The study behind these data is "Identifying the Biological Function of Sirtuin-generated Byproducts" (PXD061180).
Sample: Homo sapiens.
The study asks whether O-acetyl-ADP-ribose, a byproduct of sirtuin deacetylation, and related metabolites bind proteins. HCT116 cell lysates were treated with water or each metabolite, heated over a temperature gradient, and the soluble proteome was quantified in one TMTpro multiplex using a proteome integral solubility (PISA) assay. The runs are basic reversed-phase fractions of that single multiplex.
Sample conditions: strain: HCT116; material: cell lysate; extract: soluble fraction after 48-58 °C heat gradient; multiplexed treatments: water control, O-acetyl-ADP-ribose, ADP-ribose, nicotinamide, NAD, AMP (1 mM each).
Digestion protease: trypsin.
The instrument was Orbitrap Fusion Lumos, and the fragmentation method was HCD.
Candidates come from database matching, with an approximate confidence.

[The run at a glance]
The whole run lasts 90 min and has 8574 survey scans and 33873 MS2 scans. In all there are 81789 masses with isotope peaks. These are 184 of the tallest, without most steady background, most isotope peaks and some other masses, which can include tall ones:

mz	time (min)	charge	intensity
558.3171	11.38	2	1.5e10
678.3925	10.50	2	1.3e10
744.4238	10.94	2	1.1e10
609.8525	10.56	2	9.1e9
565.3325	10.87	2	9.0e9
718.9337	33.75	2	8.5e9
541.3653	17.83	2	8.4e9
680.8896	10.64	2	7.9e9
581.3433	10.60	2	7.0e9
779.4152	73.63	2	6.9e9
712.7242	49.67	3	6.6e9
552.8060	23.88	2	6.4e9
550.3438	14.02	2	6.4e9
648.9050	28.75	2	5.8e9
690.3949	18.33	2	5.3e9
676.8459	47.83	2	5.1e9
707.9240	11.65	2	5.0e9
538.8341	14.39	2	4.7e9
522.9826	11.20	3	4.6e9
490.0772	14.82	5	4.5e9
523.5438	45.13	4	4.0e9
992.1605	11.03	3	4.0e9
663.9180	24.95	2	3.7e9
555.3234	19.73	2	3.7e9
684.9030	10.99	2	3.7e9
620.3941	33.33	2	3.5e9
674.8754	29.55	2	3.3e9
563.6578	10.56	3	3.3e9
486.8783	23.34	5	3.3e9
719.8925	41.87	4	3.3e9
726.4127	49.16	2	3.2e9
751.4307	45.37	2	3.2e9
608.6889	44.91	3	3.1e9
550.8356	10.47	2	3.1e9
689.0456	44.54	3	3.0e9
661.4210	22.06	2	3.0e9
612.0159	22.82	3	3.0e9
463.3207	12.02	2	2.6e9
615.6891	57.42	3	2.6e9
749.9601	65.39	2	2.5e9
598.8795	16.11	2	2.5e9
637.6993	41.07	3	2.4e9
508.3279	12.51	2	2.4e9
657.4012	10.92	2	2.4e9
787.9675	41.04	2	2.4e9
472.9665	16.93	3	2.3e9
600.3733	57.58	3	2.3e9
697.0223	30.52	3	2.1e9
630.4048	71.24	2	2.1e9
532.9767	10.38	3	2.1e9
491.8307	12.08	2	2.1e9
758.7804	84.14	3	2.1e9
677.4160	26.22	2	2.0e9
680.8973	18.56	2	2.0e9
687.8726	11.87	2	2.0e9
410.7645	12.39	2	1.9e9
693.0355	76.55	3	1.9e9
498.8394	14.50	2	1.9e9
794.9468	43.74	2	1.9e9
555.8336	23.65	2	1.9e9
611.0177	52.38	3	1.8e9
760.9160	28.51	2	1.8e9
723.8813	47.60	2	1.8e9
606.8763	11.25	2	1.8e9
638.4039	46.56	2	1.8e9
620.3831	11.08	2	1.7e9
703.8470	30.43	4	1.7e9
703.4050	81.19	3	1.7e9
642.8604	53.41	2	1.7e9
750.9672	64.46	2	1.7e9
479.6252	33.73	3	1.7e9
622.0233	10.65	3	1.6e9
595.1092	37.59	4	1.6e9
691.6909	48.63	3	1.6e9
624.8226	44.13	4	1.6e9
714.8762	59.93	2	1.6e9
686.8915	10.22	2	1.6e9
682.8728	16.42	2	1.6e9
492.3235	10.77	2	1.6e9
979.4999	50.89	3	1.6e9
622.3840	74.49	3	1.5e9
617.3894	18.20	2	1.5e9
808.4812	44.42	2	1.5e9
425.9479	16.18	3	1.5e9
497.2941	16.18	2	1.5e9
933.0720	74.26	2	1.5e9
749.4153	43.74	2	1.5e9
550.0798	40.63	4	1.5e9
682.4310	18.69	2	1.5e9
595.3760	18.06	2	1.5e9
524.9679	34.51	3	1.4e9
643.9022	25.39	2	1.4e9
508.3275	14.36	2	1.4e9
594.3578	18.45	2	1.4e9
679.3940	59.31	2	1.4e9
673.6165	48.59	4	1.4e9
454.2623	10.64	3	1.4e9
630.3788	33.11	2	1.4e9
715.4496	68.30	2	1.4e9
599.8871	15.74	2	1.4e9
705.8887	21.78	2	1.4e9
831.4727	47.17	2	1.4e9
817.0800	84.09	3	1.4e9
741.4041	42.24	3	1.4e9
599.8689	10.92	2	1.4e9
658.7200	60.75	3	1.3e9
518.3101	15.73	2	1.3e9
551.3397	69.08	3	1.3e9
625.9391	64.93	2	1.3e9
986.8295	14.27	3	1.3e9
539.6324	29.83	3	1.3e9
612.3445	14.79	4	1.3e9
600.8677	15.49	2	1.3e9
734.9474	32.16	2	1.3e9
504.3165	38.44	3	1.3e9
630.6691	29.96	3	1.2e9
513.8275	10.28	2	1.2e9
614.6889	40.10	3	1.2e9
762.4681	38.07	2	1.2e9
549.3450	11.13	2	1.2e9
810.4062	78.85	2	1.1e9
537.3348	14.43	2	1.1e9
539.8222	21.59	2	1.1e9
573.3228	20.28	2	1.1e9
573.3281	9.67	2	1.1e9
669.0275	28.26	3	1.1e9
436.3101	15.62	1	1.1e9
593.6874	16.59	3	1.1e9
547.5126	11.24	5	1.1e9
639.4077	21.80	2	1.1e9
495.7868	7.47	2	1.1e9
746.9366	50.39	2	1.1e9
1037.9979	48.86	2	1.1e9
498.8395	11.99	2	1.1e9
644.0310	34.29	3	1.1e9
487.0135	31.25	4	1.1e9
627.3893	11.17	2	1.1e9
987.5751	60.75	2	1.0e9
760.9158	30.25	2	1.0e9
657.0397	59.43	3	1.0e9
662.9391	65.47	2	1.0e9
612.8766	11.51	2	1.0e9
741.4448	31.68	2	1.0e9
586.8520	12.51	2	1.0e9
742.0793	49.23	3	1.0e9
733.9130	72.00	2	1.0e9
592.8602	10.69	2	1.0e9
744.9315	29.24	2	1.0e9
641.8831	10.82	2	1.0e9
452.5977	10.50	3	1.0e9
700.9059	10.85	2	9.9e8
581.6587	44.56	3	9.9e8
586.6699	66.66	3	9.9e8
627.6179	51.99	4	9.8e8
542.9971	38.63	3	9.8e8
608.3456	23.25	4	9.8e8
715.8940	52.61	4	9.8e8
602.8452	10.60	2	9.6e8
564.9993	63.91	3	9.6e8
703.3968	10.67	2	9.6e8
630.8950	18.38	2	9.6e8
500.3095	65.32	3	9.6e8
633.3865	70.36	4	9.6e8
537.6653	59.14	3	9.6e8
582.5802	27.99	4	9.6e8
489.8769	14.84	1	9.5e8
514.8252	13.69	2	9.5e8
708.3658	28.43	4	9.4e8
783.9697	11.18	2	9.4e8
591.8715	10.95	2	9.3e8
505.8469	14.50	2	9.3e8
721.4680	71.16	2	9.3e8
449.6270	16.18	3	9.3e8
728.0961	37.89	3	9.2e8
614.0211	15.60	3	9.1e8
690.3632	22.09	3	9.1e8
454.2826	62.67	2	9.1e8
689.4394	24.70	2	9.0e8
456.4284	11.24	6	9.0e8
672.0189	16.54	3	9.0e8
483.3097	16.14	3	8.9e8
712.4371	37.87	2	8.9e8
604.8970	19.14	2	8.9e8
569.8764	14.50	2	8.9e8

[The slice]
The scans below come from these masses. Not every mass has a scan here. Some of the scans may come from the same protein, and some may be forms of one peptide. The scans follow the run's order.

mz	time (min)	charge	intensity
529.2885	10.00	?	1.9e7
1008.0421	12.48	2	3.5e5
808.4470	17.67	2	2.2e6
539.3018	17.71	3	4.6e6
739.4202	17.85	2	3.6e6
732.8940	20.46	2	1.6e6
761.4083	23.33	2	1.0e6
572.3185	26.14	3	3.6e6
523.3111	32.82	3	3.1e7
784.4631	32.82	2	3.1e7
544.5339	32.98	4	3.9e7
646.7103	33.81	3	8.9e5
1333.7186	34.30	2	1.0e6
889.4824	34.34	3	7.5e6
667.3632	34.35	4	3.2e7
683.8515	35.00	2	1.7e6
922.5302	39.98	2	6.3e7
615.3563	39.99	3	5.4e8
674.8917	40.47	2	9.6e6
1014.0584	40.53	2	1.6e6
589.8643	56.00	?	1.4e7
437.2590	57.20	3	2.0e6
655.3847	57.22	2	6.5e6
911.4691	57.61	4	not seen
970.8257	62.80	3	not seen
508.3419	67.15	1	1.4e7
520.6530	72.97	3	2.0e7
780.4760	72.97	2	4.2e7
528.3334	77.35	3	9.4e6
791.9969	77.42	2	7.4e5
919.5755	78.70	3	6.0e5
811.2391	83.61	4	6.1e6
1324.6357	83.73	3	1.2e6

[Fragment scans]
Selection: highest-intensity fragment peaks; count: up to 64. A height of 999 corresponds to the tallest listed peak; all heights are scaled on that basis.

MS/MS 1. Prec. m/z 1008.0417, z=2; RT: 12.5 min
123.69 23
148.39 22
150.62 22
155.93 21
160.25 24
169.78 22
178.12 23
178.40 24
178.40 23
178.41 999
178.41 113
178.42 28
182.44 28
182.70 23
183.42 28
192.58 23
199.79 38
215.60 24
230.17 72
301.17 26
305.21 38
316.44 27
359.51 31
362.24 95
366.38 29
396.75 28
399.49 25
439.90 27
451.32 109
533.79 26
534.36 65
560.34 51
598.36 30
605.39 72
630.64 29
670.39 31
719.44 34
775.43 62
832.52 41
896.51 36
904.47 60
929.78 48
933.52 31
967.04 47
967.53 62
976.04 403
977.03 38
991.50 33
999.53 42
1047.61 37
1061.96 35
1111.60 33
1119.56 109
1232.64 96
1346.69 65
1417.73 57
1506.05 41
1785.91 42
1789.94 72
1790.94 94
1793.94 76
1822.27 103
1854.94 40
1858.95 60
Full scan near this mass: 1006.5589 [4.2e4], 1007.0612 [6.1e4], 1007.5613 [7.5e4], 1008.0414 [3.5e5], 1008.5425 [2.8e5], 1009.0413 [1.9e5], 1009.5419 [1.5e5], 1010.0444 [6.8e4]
ID: [TMTpro]-GPTSQESQLNAM[Oxidation]K[TMTpro] [99%]
Protein: Integrator complex subunit 12 (INTS12, Q96CB8)
Annotation:
whole tag 305.21
b1 362.24
y1 451.32
y2-CH4SO 534.36
b3 560.34
y2 598.36
y3-CH4SO 605.39
y4-CH4SO 719.44
b5 775.43
y5-CH4SO 832.52
y5 896.51
b6 904.47
precursor-CH4SO++ 976.04
b7 991.50
precursor-NH3++ 999.53
y7-CH4SO 1047.61
y7 1111.60
b8 1119.56
b9 1232.64
b10 1346.69
b11 1417.73

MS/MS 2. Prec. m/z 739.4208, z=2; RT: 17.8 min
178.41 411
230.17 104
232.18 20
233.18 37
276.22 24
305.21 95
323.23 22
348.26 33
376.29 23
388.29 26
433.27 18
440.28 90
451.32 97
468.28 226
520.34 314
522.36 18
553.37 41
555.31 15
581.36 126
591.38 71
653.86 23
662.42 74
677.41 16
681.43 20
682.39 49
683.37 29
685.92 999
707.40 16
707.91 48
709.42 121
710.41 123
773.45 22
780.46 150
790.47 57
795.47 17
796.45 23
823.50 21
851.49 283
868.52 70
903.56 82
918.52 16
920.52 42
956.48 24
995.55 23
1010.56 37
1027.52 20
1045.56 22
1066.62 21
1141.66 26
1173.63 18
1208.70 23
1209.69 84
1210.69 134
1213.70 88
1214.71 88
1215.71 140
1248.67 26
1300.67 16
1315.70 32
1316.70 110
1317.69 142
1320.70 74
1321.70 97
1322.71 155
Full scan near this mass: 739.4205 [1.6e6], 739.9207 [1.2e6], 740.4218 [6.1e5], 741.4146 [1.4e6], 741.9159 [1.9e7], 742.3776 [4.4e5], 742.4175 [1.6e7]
ID: [TMTpro]-YSQIC[Carbamidomethyl]AK[TMTpro] [90%]
Protein: ATP synthase subunit epsilon-like protein, mitochondrial (ATP5F1EP2, Q5VTU8) (or a close relative)
Annotation:
whole tag 305.21
a1 440.28
y1 451.32
b1 468.28
y2 522.36
b2 555.31
y3 682.39
b3 683.37
y4 795.47
b4 796.45
b5 956.48
y6 1010.56
b6 1027.52

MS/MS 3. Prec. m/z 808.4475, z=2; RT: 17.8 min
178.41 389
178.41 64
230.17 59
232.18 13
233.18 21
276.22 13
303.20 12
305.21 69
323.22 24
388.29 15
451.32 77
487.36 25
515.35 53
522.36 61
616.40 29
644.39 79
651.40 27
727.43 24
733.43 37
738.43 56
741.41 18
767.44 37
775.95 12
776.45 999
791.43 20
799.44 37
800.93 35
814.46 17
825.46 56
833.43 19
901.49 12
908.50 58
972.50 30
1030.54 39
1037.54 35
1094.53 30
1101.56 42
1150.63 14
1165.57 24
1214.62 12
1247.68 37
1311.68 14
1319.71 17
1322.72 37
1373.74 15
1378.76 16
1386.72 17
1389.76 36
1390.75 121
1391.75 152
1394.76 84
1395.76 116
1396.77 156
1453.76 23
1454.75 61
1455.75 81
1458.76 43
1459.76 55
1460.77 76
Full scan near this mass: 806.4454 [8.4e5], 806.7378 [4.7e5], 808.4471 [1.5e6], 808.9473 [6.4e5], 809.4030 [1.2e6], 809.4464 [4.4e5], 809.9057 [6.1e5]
ID: [TMTpro]-PLEM[Oxidation]SSEAK[TMTpro] [99%]
Protein: StAR-related lipid transfer protein 7, mitochondrial (STARD7, Q9NQZ5)
Annotation:
whole tag 305.21
y1 451.32
a2 487.36
b2 515.35
y2 522.36
a3 616.40
b3 644.39
y3 651.40
b4-CH4SO 727.43
y4 738.43
precursor-CH4SO++ 776.45
b4 791.43
precursor-H2O++ 799.44
b5-CH4SO 814.46
y5 825.46
b6-CH4SO 901.49
y6-CH4SO 908.50
y6 972.50
b7-CH4SO 1030.54
y7-CH4SO 1037.54
b7 1094.53
y8-CH4SO 1150.63
b8 1165.57
y8 1214.62

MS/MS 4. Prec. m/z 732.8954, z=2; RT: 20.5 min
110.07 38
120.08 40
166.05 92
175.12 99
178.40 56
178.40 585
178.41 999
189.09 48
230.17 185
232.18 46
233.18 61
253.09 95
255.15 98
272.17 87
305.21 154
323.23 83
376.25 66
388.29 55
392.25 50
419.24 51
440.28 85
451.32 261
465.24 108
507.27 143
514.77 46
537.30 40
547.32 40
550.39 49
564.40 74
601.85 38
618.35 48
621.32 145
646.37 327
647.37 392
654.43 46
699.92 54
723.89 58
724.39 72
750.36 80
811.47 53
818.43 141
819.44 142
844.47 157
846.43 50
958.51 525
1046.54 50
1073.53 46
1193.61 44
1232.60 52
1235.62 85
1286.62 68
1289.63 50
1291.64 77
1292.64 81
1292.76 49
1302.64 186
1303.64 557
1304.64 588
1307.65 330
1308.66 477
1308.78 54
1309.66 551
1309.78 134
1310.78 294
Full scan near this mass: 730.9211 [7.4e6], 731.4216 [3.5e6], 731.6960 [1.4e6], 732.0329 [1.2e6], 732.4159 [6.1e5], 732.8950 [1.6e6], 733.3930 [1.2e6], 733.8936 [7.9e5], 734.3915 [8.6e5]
ID: [TMTpro]-SDNPQTVFPR [99%]
Protein: StAR-related lipid transfer protein 7, mitochondrial (STARD7, Q9NQZ5)
Annotation:
imm(F) 120.08
y1 175.12
y2-NH3 255.15
y2 272.17
whole tag 305.21
b1 392.25
y3 419.24
b2 507.27
b3 621.32
precursor-H2O++ 723.89
precursor-H2O++ 13C 724.39
a5 818.43
a5 13C 819.44
y7 844.47
b5 846.43
y8 958.51
b7 1046.54
y9 1073.53
b8 1193.61

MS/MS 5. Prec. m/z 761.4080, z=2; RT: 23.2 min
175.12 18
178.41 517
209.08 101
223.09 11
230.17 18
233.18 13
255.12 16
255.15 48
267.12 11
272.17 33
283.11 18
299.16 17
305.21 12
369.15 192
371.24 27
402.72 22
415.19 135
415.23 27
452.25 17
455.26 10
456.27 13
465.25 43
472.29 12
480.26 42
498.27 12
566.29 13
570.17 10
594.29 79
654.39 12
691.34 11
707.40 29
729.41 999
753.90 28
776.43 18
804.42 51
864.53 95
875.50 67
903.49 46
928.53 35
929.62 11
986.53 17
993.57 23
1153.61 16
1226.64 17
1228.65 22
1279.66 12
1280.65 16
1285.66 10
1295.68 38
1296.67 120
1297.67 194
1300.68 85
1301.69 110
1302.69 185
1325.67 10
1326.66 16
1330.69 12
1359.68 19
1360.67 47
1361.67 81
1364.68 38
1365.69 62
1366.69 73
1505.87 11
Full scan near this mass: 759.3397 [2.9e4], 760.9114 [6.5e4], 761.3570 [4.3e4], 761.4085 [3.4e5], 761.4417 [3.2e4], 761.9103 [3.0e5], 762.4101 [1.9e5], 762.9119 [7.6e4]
ID: [TMTpro]-C[Carbamidomethyl]EPIVM[Oxidation]TVPR [90%]
Protein: Coronin-1B (CORO1B, Q9BR76)
Annotation:
y1 175.12
y2-NH3 255.15
y2 272.17
whole tag 305.21
y3 371.24
y4-NH3 455.26
b1 465.25
y4 472.29
a2 566.29
b2 594.29
y6-CH4SO 654.39
b3 691.34
precursor-CH4SO++ 729.41
a4 776.43
b4 804.42
y8-CH4SO 864.53
a5 875.50
b5 903.49
y8 928.53
b6-CH4SO 986.53
y9-CH4SO 993.57

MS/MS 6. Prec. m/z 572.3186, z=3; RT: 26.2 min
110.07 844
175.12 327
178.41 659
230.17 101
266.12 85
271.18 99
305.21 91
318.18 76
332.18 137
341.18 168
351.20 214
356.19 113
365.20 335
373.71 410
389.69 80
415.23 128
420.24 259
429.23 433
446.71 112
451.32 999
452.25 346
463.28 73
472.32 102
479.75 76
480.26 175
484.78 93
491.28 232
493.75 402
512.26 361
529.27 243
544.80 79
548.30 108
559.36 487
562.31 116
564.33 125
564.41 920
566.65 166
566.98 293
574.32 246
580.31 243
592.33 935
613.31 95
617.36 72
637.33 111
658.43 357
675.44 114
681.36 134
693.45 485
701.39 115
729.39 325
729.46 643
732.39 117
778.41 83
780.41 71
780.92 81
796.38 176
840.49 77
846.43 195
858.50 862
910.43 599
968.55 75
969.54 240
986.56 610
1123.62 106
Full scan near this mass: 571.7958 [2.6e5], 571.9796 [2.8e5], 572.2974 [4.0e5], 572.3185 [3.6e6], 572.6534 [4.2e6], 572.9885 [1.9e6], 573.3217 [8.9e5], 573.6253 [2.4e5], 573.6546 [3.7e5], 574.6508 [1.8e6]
ID: [TMTpro]-DATHQEAVSALLR [99%]
Protein: Protein scribble homolog (SCRIB, Q14160)
Annotation:
imm(H) 110.07
y1 175.12
HQ internal 266.12
y2-NH3 271.18
whole tag 305.21
b4-H2O++ 356.19
b4++ 365.20
b1 420.24
b5++ 429.23
a2 463.28
y4 472.32
y9-H2O++ 484.78
b2 491.28
b6++ 493.75
b7++ 529.27
y5 559.36
y10++ 562.31
a3 564.33
precursor-NH3+++ 566.65
precursor-NH3+++ 13C 566.98
b3-H2O 574.32
b3 592.33
b9-H2O++ 613.31
y6 658.43
a4 701.39
b4 729.39
y7 729.46
y8-H2O 840.49
y8 858.50
y9-H2O 968.55
y9-NH3 969.54
y9 986.56
y10 1123.62

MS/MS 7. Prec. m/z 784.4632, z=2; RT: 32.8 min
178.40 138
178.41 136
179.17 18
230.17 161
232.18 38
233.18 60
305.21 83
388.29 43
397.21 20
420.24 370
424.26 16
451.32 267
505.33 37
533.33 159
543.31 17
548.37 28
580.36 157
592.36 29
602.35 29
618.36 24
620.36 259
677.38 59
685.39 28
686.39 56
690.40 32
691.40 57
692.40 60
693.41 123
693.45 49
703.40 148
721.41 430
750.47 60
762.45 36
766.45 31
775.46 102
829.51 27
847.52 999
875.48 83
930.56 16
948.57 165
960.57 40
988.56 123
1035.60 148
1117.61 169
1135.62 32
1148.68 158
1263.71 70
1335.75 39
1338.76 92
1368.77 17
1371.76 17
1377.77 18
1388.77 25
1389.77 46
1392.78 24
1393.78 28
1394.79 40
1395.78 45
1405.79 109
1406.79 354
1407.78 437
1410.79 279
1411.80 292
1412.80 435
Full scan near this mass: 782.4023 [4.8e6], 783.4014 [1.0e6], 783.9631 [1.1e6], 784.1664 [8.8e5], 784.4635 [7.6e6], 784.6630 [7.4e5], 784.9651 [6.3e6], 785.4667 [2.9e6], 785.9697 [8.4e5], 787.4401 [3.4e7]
ID: [TMTpro]-DLSTPGLEK[TMTpro] [99%]
Protein: Microtubule-associated protein 1B (MAP1B, P46821)
Annotation:
whole tag 305.21
PGLE internal 397.21
b1 420.24
y5++ 424.26
y1 451.32
a2 505.33
b2 533.33
y2 580.36
a3 592.36
b3-H2O 602.35
b3 620.36
a4 693.41
y3 693.45
b4-H2O 703.40
b4 721.41
y4 750.47
precursor-H2O++ 775.46
y5-H2O 829.51
y5 847.52
b6 875.48
y6-H2O 930.56
y6 948.57
a7 960.57
b7 988.56
y7 1035.60
b8 1117.61
y8 1148.68

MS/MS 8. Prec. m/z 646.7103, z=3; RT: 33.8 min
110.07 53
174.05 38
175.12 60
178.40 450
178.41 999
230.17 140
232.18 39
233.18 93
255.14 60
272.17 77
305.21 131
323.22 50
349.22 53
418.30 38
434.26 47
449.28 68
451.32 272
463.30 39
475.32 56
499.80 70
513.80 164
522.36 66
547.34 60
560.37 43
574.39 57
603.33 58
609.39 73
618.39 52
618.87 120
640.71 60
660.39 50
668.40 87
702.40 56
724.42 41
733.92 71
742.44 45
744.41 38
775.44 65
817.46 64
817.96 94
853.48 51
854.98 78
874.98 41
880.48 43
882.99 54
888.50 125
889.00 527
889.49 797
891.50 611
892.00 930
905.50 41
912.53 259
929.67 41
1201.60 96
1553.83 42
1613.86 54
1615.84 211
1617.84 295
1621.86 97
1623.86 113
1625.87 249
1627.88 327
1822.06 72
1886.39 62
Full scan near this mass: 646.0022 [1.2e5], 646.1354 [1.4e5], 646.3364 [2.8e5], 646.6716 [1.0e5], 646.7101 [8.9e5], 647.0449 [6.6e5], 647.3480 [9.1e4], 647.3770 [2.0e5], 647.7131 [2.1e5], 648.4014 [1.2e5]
ID: [TMTpro]-K[TMTpro]C[Carbamidomethyl]EPIVMTVPR [90%]
Protein: Coronin-1B (CORO1B, Q9BR76)
Annotation:
y1 175.12
y2-NH3 255.14
y2 272.17
whole tag 305.21
b2++ 449.28
b3++ 513.80
y5 603.33
b5++ 618.87
precursor-H2O+++ 640.71
b6++ 668.40
y6 702.40
b7++ 733.92
b8-H2O++ 775.44
y8 912.53
y10 1201.60

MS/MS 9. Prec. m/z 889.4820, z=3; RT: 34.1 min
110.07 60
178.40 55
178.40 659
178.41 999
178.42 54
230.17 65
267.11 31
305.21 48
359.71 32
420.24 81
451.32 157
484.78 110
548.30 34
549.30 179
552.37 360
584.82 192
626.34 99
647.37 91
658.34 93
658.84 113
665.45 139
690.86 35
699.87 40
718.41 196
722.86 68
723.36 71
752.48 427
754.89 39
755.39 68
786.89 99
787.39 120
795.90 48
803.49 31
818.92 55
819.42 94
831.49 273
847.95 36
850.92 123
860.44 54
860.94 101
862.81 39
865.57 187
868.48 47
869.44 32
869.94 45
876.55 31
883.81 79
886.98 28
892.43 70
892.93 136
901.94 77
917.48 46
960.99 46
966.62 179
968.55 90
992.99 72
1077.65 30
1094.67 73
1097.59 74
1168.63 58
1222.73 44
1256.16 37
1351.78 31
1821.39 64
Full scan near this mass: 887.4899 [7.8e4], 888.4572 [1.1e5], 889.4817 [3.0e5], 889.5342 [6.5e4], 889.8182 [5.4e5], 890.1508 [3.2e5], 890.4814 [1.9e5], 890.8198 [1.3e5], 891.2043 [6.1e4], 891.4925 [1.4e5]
ID: [TMTpro]-DQVAIHEAM[Oxidation]EQQTISITK[TMTpro] [99%]
Protein: DNA replication licensing factor MCM6 (MCM6, Q14566)
Annotation:
imm(H) 110.07
HE internal 267.11
whole tag 305.21
b1 420.24
y1 451.32
b6++ 484.78
b2 548.30
b7++ 549.30
y2 552.37
b8++ 584.82
b3 647.37
b9++ 658.34
b9++ 13C 658.84
y3 665.45
b4 718.41
b10++ 722.86
b10++ 13C 723.36
y4 752.48
b11++ 786.89
b11++ 13C 787.39
a5 803.49
b5 831.49
b12++ 850.92
y5 865.57
precursor-NH3+++ 883.81
b13-H2O++ 892.43
b13-H2O++ 13C 892.93
y6 966.62
b6 968.55
b15-NH3++ 992.99
y7-NH3 1077.65
y7 1094.67
b7 1097.59
b8 1168.63
y8 1222.73
y9 1351.78

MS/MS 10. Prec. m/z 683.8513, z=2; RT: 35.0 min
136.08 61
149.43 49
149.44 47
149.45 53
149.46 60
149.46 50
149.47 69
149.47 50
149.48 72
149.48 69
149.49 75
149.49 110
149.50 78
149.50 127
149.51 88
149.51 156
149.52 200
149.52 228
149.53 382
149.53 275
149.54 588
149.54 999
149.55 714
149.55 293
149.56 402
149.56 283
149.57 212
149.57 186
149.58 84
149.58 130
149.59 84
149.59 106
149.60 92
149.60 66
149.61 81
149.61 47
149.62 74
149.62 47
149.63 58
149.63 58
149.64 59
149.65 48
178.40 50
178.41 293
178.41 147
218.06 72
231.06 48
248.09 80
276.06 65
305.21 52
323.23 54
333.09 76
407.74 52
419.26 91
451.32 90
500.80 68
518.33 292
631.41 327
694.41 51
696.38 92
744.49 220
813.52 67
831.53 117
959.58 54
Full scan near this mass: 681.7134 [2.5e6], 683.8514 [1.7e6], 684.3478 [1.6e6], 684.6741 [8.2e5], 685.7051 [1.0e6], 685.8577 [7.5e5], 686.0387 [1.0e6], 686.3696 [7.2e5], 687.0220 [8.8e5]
ID: [TMTpro]-NVLLSAGC[Carbamidomethyl]DN [90%]
Protein: Coronin-1B (CORO1B, Q9BR76) (or a close relative)
Annotation:
y2-NH3 231.06
y2 248.09
whole tag 305.21
b1 419.26
b2 518.33
b3 631.41
b4 744.49
b5-H2O 813.52
b5 831.53
b7 959.58

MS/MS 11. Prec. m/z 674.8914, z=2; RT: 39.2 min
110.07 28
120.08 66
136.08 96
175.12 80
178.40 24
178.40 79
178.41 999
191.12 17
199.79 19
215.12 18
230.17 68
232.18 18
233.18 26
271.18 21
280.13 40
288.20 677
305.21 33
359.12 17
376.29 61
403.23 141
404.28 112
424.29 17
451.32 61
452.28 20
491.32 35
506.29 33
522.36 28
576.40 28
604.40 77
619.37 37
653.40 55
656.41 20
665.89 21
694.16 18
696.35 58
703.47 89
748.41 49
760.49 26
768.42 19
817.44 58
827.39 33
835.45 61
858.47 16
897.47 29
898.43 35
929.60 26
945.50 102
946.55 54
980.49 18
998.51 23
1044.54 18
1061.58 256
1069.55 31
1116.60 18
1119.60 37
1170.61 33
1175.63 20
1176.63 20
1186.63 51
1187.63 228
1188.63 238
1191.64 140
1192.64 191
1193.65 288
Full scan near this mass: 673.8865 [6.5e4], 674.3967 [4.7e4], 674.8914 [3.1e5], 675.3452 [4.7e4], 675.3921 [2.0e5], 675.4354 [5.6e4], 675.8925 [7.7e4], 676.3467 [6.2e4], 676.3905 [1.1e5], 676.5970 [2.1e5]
ID: [TMTpro]-VSLVGADDLR [99%]
Protein: Protein scribble homolog (SCRIB, Q14160)
Annotation:
y1 175.12
y2-NH3 271.18
y2 288.20
whole tag 305.21
GADD internal 359.12
a1 376.29
y3 403.23
b1 404.28
b2 491.32
a3 576.40
b3 604.40
precursor-H2O++ 665.89
b4 703.47
b5 760.49
y8 858.47
y9 945.50
b7 946.55
b8 1061.58

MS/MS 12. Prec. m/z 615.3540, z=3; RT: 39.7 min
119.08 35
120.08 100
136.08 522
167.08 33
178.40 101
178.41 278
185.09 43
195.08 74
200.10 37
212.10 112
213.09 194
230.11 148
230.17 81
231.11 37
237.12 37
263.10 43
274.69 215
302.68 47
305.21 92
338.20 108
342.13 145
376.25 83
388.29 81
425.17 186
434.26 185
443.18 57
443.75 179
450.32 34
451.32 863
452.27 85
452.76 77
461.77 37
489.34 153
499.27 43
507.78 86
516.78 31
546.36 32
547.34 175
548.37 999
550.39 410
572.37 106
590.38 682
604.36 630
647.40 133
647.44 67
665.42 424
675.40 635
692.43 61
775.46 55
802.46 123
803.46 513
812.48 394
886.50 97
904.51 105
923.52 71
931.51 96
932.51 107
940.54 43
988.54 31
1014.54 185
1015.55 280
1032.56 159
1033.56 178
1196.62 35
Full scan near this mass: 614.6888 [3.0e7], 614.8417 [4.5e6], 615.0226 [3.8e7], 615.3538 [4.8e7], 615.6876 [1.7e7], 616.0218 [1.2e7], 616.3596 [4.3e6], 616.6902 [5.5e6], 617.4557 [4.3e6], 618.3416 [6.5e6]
ID: [TMTpro]-ELGAQTQFDVK[TMTpro] [99%]
Protein: Eukaryotic translation initiation factor 5 (EIF5, P55010)
Annotation:
imm(F) 120.08
AQ internal 200.10
QT-H2O internal 212.10
QT internal 230.11
FD internal 263.10
whole tag 305.21
b1 434.26
y1 451.32
y5-H2O++ 461.77
b2 547.34
y2 550.39
b3 604.36
y3-H2O 647.40
y3 665.42
b4 675.40
a5 775.46
b5 803.46
y4 812.48
b6-H2O 886.50
b6 904.51
y5-NH3 923.52
y5 940.54
b7-NH3 1015.55
b7 1032.56
b7 13C 1033.56

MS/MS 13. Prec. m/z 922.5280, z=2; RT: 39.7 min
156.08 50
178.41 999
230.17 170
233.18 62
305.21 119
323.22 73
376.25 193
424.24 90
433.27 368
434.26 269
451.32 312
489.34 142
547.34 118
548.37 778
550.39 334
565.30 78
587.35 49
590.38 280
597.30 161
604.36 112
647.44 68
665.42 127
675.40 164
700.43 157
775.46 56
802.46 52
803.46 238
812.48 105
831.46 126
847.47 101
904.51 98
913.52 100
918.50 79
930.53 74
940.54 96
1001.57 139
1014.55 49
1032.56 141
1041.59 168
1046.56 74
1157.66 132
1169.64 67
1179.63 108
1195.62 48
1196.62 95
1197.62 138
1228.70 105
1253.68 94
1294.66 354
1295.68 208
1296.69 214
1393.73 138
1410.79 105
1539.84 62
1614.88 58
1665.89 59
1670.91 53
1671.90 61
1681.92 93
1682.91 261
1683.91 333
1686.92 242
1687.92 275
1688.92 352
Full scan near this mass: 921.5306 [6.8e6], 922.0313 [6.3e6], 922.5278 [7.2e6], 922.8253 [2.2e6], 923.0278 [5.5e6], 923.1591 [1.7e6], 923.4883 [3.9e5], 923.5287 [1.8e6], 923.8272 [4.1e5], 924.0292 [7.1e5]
The same neutral mass as scan 12, in a different charge state and at about the same time. Recurring here: that scan's b5, b6, b7, y1, y2, y3, y4 and y5.
ID: [TMTpro]-ELGAQTQFDVK[TMTpro] [99%]
Protein: Eukaryotic translation initiation factor 5 (EIF5, P55010)
Annotation:
whole tag 305.21
b1 434.26
y1 451.32
b2 547.34
y2 550.39
b3 604.36
y3 665.42
b4 675.40
a5 775.46
b5 803.46
y4 812.48
b6 904.51
precursor-H2O++ 913.52
y5 940.54
b7-H2O 1014.55
b7 1032.56
y6 1041.59
y7 1169.64
b8 1179.63
b9 1294.66
b10 1393.73
y10 1410.79

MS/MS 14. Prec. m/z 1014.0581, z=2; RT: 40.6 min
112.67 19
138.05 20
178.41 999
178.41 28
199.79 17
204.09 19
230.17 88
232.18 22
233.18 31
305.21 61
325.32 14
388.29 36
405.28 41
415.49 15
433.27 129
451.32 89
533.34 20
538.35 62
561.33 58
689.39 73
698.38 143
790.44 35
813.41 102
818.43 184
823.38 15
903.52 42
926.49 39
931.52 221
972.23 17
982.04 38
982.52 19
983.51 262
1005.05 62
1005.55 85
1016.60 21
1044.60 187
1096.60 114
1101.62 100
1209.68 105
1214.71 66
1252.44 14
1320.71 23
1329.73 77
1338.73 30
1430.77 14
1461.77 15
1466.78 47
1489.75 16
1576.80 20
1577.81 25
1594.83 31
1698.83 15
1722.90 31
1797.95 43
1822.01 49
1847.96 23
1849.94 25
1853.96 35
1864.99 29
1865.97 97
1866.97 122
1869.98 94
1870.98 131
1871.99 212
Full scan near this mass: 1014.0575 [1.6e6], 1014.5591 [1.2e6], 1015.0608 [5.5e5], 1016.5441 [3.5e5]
ID: [TMTpro]-QQQELLGLDC[Carbamidomethyl]SK[TMTpro] [99%]
Protein: Dehydrodolichyl diphosphate synthase complex subunit NUS1 (NUS1, Q96E22)
Annotation:
whole tag 305.21
a1 405.28
b1 433.27
y1 451.32
a2 533.34
y2 538.35
b2 561.33
b3 689.39
y3 698.38
a4 790.44
y4 813.41
b4 818.43
a5 903.52
y5 926.49
b5 931.52
y6 983.51
precursor-H2O++ 1005.05
precursor-NH3++ 1005.55
a6 1016.60
b6 1044.60
y7 1096.60
b7 1101.62
y8 1209.68
b8 1214.71
y9-H2O 1320.71
b9 1329.73
y9 1338.73
a10 1461.77
y10 1466.78
b10 1489.75
b11 1576.80
y11-NH3 1577.81

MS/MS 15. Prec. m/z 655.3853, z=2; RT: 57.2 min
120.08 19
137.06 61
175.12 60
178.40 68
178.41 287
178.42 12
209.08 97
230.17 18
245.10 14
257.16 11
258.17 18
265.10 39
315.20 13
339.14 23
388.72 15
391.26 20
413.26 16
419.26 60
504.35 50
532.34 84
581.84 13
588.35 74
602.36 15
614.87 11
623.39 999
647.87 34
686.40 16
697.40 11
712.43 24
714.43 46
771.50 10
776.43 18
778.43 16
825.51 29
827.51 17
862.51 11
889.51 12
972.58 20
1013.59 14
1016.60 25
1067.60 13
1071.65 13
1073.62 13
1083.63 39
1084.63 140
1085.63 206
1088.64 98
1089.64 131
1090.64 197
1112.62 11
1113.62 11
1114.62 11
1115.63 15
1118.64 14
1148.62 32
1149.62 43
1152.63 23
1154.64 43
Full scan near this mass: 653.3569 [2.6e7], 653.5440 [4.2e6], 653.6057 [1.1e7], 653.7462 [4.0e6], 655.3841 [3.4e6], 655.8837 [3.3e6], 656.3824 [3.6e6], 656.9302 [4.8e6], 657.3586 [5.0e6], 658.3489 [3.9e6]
ID: [TMTpro]-NIPM[Oxidation]LFVR [90%]
Protein: U6 snRNA-associated Sm-like protein LSm3 (LSM3, P62310)
Annotation:
imm(F) 120.08
y1 175.12
y2-NH3 257.16
a1 391.26
b1 419.26
a2 504.35
b2 532.34
precursor-CH4SO++ 623.39
b4-CH4SO 712.43
y6-CH4SO 714.43
b4 776.43
y6 778.43
b5-CH4SO 825.51
y7-CH4SO 827.51
b5 889.51
b6-CH4SO 972.58
b7-CH4SO 1071.65

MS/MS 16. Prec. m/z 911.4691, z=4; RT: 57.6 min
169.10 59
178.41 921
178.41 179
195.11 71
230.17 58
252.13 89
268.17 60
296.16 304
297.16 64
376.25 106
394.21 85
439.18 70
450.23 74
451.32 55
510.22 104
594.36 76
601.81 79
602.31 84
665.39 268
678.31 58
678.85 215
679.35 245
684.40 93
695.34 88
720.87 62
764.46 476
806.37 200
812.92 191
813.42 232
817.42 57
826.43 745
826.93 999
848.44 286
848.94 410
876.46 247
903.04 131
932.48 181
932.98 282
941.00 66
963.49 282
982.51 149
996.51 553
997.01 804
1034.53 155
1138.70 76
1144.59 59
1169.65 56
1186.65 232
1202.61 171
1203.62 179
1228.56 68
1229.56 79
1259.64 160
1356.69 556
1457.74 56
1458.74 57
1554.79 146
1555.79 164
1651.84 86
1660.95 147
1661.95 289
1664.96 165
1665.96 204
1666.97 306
ID: [TMTpro]-AFAAVPTSHPPEDAPAQPPTPGPAASPEQLSFR [99%]
Protein: Protein scribble homolog (SCRIB, Q14160)
Annotation:
AP internal 169.10
PP internal 195.11
PGP internal 252.13
AVP internal 268.17
PPT internal 296.16
PAQ internal 297.16
b1 376.25
PAQP internal 394.21
PPED internal 439.18
PPTPG internal 450.23
PPEDA internal 510.22
b3 594.36
y11++ 601.81
y11++ 13C 602.31
b4 665.39
y13++ 678.85
y13++ 13C 679.35
b5 764.46
b13++ 812.92
b13++ 13C 813.42
y16-H2O++ 817.42
y16++ 826.43
y16++ 13C 826.93
b14++ 848.44
b14++ 13C 848.94
y7 876.46
b16++ 932.48
b16++ 13C 932.98
y8 963.49
b17++ 996.51
b17++ 13C 997.01
y9 1034.53
b9 1186.65
y11 1202.61
y11 13C 1203.62
y12 1259.64
y13 1356.69
y14 1457.74
y14 13C 1458.74
y15 1554.79
y15 13C 1555.79
y16 1651.84

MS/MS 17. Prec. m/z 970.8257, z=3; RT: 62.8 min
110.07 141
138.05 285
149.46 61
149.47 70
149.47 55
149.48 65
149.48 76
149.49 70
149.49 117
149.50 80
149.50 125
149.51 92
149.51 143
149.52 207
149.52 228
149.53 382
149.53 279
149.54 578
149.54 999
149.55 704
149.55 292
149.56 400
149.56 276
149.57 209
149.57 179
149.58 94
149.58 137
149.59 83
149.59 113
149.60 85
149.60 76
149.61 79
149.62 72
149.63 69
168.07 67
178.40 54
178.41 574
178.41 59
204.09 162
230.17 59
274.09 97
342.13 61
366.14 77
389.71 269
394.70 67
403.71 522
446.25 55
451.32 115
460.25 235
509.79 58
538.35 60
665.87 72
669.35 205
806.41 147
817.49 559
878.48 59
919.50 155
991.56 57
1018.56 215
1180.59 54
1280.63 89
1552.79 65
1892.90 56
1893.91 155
ID: [TMTpro]-YNSHLVPEDGTLTC[Carbamidomethyl]SDPGIYVLR [90%]
Protein: SEC14-like protein 2 (SEC14L2, O76054)
Annotation:
imm(H) 110.07
PED internal 342.13
b4-H2O++ 394.70
b4++ 403.71
b5++ 460.25
b6++ 509.79
b3 669.35
b4 806.41
y7 817.49
b5 919.50
b6 1018.56
y11 1280.63
y17 1892.90

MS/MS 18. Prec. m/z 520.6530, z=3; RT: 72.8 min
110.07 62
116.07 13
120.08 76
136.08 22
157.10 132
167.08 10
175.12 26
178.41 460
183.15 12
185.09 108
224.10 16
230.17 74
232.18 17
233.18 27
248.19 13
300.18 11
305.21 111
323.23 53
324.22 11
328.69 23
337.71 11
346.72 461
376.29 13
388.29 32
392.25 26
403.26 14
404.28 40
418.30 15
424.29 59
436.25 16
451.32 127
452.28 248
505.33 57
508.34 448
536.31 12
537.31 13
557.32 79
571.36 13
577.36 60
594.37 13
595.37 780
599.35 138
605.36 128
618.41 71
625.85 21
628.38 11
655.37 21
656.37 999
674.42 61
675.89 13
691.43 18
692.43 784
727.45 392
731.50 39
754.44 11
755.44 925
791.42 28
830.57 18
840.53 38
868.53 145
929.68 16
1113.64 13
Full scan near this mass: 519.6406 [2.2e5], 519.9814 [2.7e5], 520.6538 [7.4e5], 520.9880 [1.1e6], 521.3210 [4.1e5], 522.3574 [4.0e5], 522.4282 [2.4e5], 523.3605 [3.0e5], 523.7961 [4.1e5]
ID: [TMTpro]-FFGVIPSGK[TMTpro] [99%]
Protein: Replication factor C subunit 1 (RFC1, P35251)
Annotation:
imm(F) 120.08
GV internal 157.10
PS-H2O internal 167.08
PS internal 185.09
whole tag 305.21
y4-H2O++ 337.71
y4++ 346.72
y5++ 403.26
a1 424.29
y1 451.32
b1 452.28
y2 508.34
a2 571.36
y3-H2O 577.36
y3 595.37
b2 599.35
a3 628.38
b3 656.37
y4-H2O 674.42
y4 692.43
a4 727.45
b4 755.44
a5 840.53
b5 868.53

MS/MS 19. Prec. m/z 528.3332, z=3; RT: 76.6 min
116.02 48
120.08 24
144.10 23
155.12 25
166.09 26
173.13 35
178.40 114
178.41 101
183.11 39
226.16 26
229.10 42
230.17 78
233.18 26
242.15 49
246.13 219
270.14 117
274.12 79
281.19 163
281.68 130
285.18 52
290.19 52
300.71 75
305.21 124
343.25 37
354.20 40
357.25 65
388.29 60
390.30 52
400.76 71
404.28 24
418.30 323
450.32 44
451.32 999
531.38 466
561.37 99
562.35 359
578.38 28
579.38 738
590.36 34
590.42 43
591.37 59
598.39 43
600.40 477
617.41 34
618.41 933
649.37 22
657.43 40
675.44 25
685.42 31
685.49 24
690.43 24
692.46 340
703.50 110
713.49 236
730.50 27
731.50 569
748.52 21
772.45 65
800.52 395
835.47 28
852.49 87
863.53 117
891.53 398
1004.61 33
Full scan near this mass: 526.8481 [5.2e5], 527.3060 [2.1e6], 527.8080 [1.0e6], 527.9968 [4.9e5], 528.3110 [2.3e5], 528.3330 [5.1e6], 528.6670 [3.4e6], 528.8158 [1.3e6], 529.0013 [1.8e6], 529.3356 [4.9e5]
ID: [TMTpro]-LLSLC[Carbamidomethyl]LQK[TMTpro] [99%]
Protein: STE20/SPS1-related proline-alanine-rich protein kinase (STK39, Q9UEW8)
Annotation:
y1++ 226.16
LQ internal 242.15
LC[Carbamidomethyl]-CO internal 246.13
LC[Carbamidomethyl] internal 274.12
y2-NH3++ 281.68
y2++ 290.19
whole tag 305.21
a1 390.30
b1 418.30
y1 451.32
b2 531.38
y2-H2O 561.37
y2-NH3 562.35
y2 579.38
a3 590.42
b3-H2O 600.40
b3 618.41
y3-NH3 675.44
y3 692.46
a4 703.50
b4-H2O 713.49
b4 731.50
y4-NH3 835.47
y4 852.49
a5 863.53
b5 891.53
b6 1004.61

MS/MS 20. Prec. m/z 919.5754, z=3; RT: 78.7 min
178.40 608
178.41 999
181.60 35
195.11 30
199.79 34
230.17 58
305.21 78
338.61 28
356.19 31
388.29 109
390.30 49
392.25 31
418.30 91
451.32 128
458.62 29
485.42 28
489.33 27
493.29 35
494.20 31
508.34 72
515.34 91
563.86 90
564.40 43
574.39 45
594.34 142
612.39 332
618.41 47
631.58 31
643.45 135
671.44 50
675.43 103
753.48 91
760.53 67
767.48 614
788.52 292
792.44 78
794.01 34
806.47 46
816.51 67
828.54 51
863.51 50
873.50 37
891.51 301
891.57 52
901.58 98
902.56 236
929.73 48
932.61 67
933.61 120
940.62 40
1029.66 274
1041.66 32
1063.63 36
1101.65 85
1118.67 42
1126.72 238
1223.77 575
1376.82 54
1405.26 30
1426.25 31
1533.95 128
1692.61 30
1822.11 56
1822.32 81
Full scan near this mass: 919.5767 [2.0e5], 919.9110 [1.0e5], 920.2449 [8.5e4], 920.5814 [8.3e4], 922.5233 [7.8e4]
ID: [TMTpro]-STTPTVPLK[TMTpro]PPPPLTLGK[TMTpro] [99%]
Protein: Integrator complex subunit 12 (INTS12, Q96CB8)
Annotation:
PP internal 195.11
whole tag 305.21
b1 392.25
y1 451.32
b2 493.29
y2 508.34
y7++ 515.34
y8++ 563.86
b3 594.34
y9++ 612.39
PLK[TMTpro] internal 643.45
b9++ 767.48
b5 792.44
y10++ 828.54
a6 863.51
b6-H2O 873.50
b6 891.51
y6 932.61
y12++ 933.61
PTVPLK[TMTpro] internal 940.62
y7 1029.66
b8 1101.65
y8 1126.72
y9 1223.77
b9 1533.95

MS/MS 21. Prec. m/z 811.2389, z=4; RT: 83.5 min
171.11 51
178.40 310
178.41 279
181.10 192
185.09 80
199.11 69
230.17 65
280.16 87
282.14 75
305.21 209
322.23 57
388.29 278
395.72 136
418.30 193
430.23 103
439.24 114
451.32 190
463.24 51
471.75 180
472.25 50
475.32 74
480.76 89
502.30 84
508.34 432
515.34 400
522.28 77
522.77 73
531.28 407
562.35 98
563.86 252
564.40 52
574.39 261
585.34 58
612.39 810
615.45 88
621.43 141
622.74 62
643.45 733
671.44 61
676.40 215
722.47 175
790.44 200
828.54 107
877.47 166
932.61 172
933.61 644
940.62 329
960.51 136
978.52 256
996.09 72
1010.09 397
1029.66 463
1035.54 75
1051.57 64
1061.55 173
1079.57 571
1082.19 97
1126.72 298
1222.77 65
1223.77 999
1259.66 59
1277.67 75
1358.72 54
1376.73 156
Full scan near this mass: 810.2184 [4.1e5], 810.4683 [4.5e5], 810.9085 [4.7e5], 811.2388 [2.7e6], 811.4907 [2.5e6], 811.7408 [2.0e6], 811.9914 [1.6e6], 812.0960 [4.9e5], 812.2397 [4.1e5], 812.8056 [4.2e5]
Relative to scan 20, the neutral mass is about 485.22 Da heavier. Recurring here: that scan's y7, y7++, y8, y8++, y9, y9++, y10++ and y12++. Shifted by that mass: that scan's b1 to 877.47 (b6 here), b2 to 978.52 (b7 here), b3 to 1079.57 (b8 here), b5 to 1277.67 (b10 here), b6 to 1376.73 (b11 here).
ID: [TMTpro]-IGSNNSTTPTVPLK[TMTpro]PPPPLTLGK[TMTpro] [99%]
Protein: Integrator complex subunit 12 (INTS12, Q96CB8)
Annotation:
LG internal 171.11
TP-H2O internal 181.10
TP internal 199.11
whole tag 305.21
b1 418.30
y1 451.32
b2 475.32
PPPPL internal 502.30
y2 508.34
y7++ 515.34
b3 562.35
y8++ 563.86
y9++ 612.39
y3 621.43
y12+++ 622.74
PLK[TMTpro] internal 643.45
b4 676.40
y4 722.47
b5 790.44
y10++ 828.54
b6 877.47
y6 932.61
y12++ 933.61
PTVPLK[TMTpro] internal 940.62
b7-H2O 960.51
b7 978.52
b14++ 1010.09
y7 1029.66
a8 1051.57
b8-H2O 1061.55
b8 1079.57
y15++ 1082.19
y8 1126.72
y9 1223.77
b10-H2O 1259.66
b10 1277.67
b11-H2O 1358.72
b11 1376.73

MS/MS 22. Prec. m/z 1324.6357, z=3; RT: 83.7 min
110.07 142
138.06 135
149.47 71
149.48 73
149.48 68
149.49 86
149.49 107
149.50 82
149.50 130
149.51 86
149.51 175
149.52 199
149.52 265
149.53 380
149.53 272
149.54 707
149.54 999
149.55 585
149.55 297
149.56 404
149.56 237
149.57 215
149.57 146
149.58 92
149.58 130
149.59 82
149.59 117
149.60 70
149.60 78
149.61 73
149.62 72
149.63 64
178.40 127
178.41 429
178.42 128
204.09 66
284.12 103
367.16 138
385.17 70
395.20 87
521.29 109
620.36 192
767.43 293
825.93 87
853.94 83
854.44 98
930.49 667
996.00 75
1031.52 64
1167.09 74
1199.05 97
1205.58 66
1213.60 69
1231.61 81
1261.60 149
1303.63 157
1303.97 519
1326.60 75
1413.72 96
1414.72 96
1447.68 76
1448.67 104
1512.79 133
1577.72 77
ID: [TMTpro]-SEVFYPGETVVHGPGEATAVEWGPNTWM[Oxidation]VEYGR [90%]
Protein: Sigma non-opioid intracellular receptor 1 (SIGMAR1, Q99720)
Annotation:
imm(H) 110.07
y3 395.20
b2 521.29
b3 620.36
b4 767.43
b13++ 853.94
b13++ 13C 854.44
b5 930.49
b8 1213.60
y11-CH4SO 1261.60
b10 1413.72
b10 13C 1414.72
y12-CH4SO 1447.68
y12-CH4SO 13C 1448.67
b11 1512.79

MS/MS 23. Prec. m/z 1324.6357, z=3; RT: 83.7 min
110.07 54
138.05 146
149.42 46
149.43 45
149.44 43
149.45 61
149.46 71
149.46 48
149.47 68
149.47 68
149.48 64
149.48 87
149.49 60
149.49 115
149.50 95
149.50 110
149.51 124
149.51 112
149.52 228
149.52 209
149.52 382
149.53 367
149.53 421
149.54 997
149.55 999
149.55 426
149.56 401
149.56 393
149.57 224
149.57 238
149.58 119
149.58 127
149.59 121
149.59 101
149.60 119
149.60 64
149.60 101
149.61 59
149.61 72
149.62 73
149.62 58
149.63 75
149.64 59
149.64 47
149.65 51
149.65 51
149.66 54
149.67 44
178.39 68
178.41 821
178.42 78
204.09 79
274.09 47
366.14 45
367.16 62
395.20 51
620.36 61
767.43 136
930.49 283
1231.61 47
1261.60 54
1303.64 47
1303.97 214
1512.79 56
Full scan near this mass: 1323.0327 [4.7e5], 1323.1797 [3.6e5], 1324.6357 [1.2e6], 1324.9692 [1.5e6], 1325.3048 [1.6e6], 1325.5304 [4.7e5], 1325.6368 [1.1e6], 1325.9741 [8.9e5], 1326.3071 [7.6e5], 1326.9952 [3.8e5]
The same precursor as scan 22 and at about the same time. The peaks in common include scan 22's b3, b4, b5, b11 and y3.
ID: [TMTpro]-SEVFYPGETVVHGPGEATAVEWGPNTWM[Oxidation]VEYGR [60%]
Protein: Sigma non-opioid intracellular receptor 1 (SIGMAR1, Q99720), if the peptide is right
Annotation:
imm(H) 110.07
y3 395.20
b3 620.36
b4 767.43
b5 930.49
y11-CH4SO 1261.60
b11 1512.79

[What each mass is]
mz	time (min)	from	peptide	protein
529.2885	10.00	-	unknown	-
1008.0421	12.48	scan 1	[TMTpro]-GPTSQESQLNAM[Oxidation]K[TMTpro]	INTS12
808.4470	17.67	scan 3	[TMTpro]-PLEM[Oxidation]SSEAK[TMTpro]	STARD7
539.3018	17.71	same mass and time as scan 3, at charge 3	[TMTpro]-PLEM[Oxidation]SSEAK[TMTpro]	STARD7
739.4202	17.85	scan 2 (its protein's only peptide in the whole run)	[TMTpro]-YSQIC[Carbamidomethyl]AK[TMTpro]	ATP5F1EP2 (or a close relative) (rests on one peptide)
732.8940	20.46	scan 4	[TMTpro]-SDNPQTVFPR	STARD7
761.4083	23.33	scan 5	[TMTpro]-C[Carbamidomethyl]EPIVM[Oxidation]TVPR	CORO1B
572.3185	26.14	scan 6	[TMTpro]-DATHQEAVSALLR	SCRIB
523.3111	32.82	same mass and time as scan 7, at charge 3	[TMTpro]-DLSTPGLEK[TMTpro]	MAP1B
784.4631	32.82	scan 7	[TMTpro]-DLSTPGLEK[TMTpro]	MAP1B
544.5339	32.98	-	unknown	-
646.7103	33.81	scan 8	[TMTpro]-K[TMTpro]C[Carbamidomethyl]EPIVMTVPR	CORO1B
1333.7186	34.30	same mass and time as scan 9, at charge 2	[TMTpro]-DQVAIHEAM[Oxidation]EQQTISITK[TMTpro]	MCM6
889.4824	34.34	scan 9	[TMTpro]-DQVAIHEAM[Oxidation]EQQTISITK[TMTpro]	MCM6
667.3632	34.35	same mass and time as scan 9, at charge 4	[TMTpro]-DQVAIHEAM[Oxidation]EQQTISITK[TMTpro]	MCM6
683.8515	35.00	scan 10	[TMTpro]-NVLLSAGC[Carbamidomethyl]DN	CORO1B (or a close relative)
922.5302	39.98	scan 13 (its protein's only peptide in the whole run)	[TMTpro]-ELGAQTQFDVK[TMTpro]	EIF5 (rests on one peptide)
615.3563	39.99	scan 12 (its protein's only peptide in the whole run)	[TMTpro]-ELGAQTQFDVK[TMTpro]	EIF5 (rests on one peptide)
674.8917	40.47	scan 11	[TMTpro]-VSLVGADDLR	SCRIB
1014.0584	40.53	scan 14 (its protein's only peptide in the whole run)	[TMTpro]-QQQELLGLDC[Carbamidomethyl]SK[TMTpro]	NUS1 (rests on one peptide)
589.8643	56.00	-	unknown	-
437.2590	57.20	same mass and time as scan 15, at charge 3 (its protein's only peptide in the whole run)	[TMTpro]-NIPM[Oxidation]LFVR	LSM3 (rests on one peptide)
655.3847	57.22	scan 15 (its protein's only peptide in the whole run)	[TMTpro]-NIPM[Oxidation]LFVR	LSM3 (rests on one peptide)
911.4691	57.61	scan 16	[TMTpro]-AFAAVPTSHPPEDAPAQPPTPGPAASPEQLSFR	SCRIB
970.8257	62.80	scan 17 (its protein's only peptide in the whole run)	[TMTpro]-YNSHLVPEDGTLTC[Carbamidomethyl]SDPGIYVLR	SEC14L2 (rests on one peptide)
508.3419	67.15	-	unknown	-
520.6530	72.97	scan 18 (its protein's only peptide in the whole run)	[TMTpro]-FFGVIPSGK[TMTpro]	RFC1 (rests on one peptide)
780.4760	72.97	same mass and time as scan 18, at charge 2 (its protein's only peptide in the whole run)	[TMTpro]-FFGVIPSGK[TMTpro]	RFC1 (rests on one peptide)
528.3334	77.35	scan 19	[TMTpro]-LLSLC[Carbamidomethyl]LQK[TMTpro]	STK39
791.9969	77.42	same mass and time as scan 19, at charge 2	[TMTpro]-LLSLC[Carbamidomethyl]LQK[TMTpro]	STK39
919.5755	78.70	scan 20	[TMTpro]-STTPTVPLK[TMTpro]PPPPLTLGK[TMTpro]	INTS12
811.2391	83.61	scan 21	[TMTpro]-IGSNNSTTPTVPLK[TMTpro]PPPPLTLGK[TMTpro]	INTS12
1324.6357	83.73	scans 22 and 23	[TMTpro]-SEVFYPGETVVHGPGEATAVEWGPNTWM[Oxidation]VEYGR	SIGMAR1

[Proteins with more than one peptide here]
- Scans 1, 20 and 21: 3 peptides of Integrator complex subunit 12 (INTS12, Q96CB8). These scans cover residues 348-370 and 434-446 of its 462 residues.
- Scans 3 and 4: 2 peptides of StAR-related lipid transfer protein 7, mitochondrial (STARD7, Q9NQZ5). These scans cover residues 291-300 and 340-348 of its 370 residues.
- Scans 5, 8 and 10: 3 peptides of Coronin-1B (CORO1B, Q9BR76). These scans cover residues 146-155 and 344-354 of its 489 residues. 1 of the peptides could also come from a close relative.
- Scans 6, 11 and 16: 3 peptides of Protein scribble homolog (SCRIB, Q14160). These scans cover residues 1068-1080, 1323-1355 and 1377-1386 of its 1655 residues.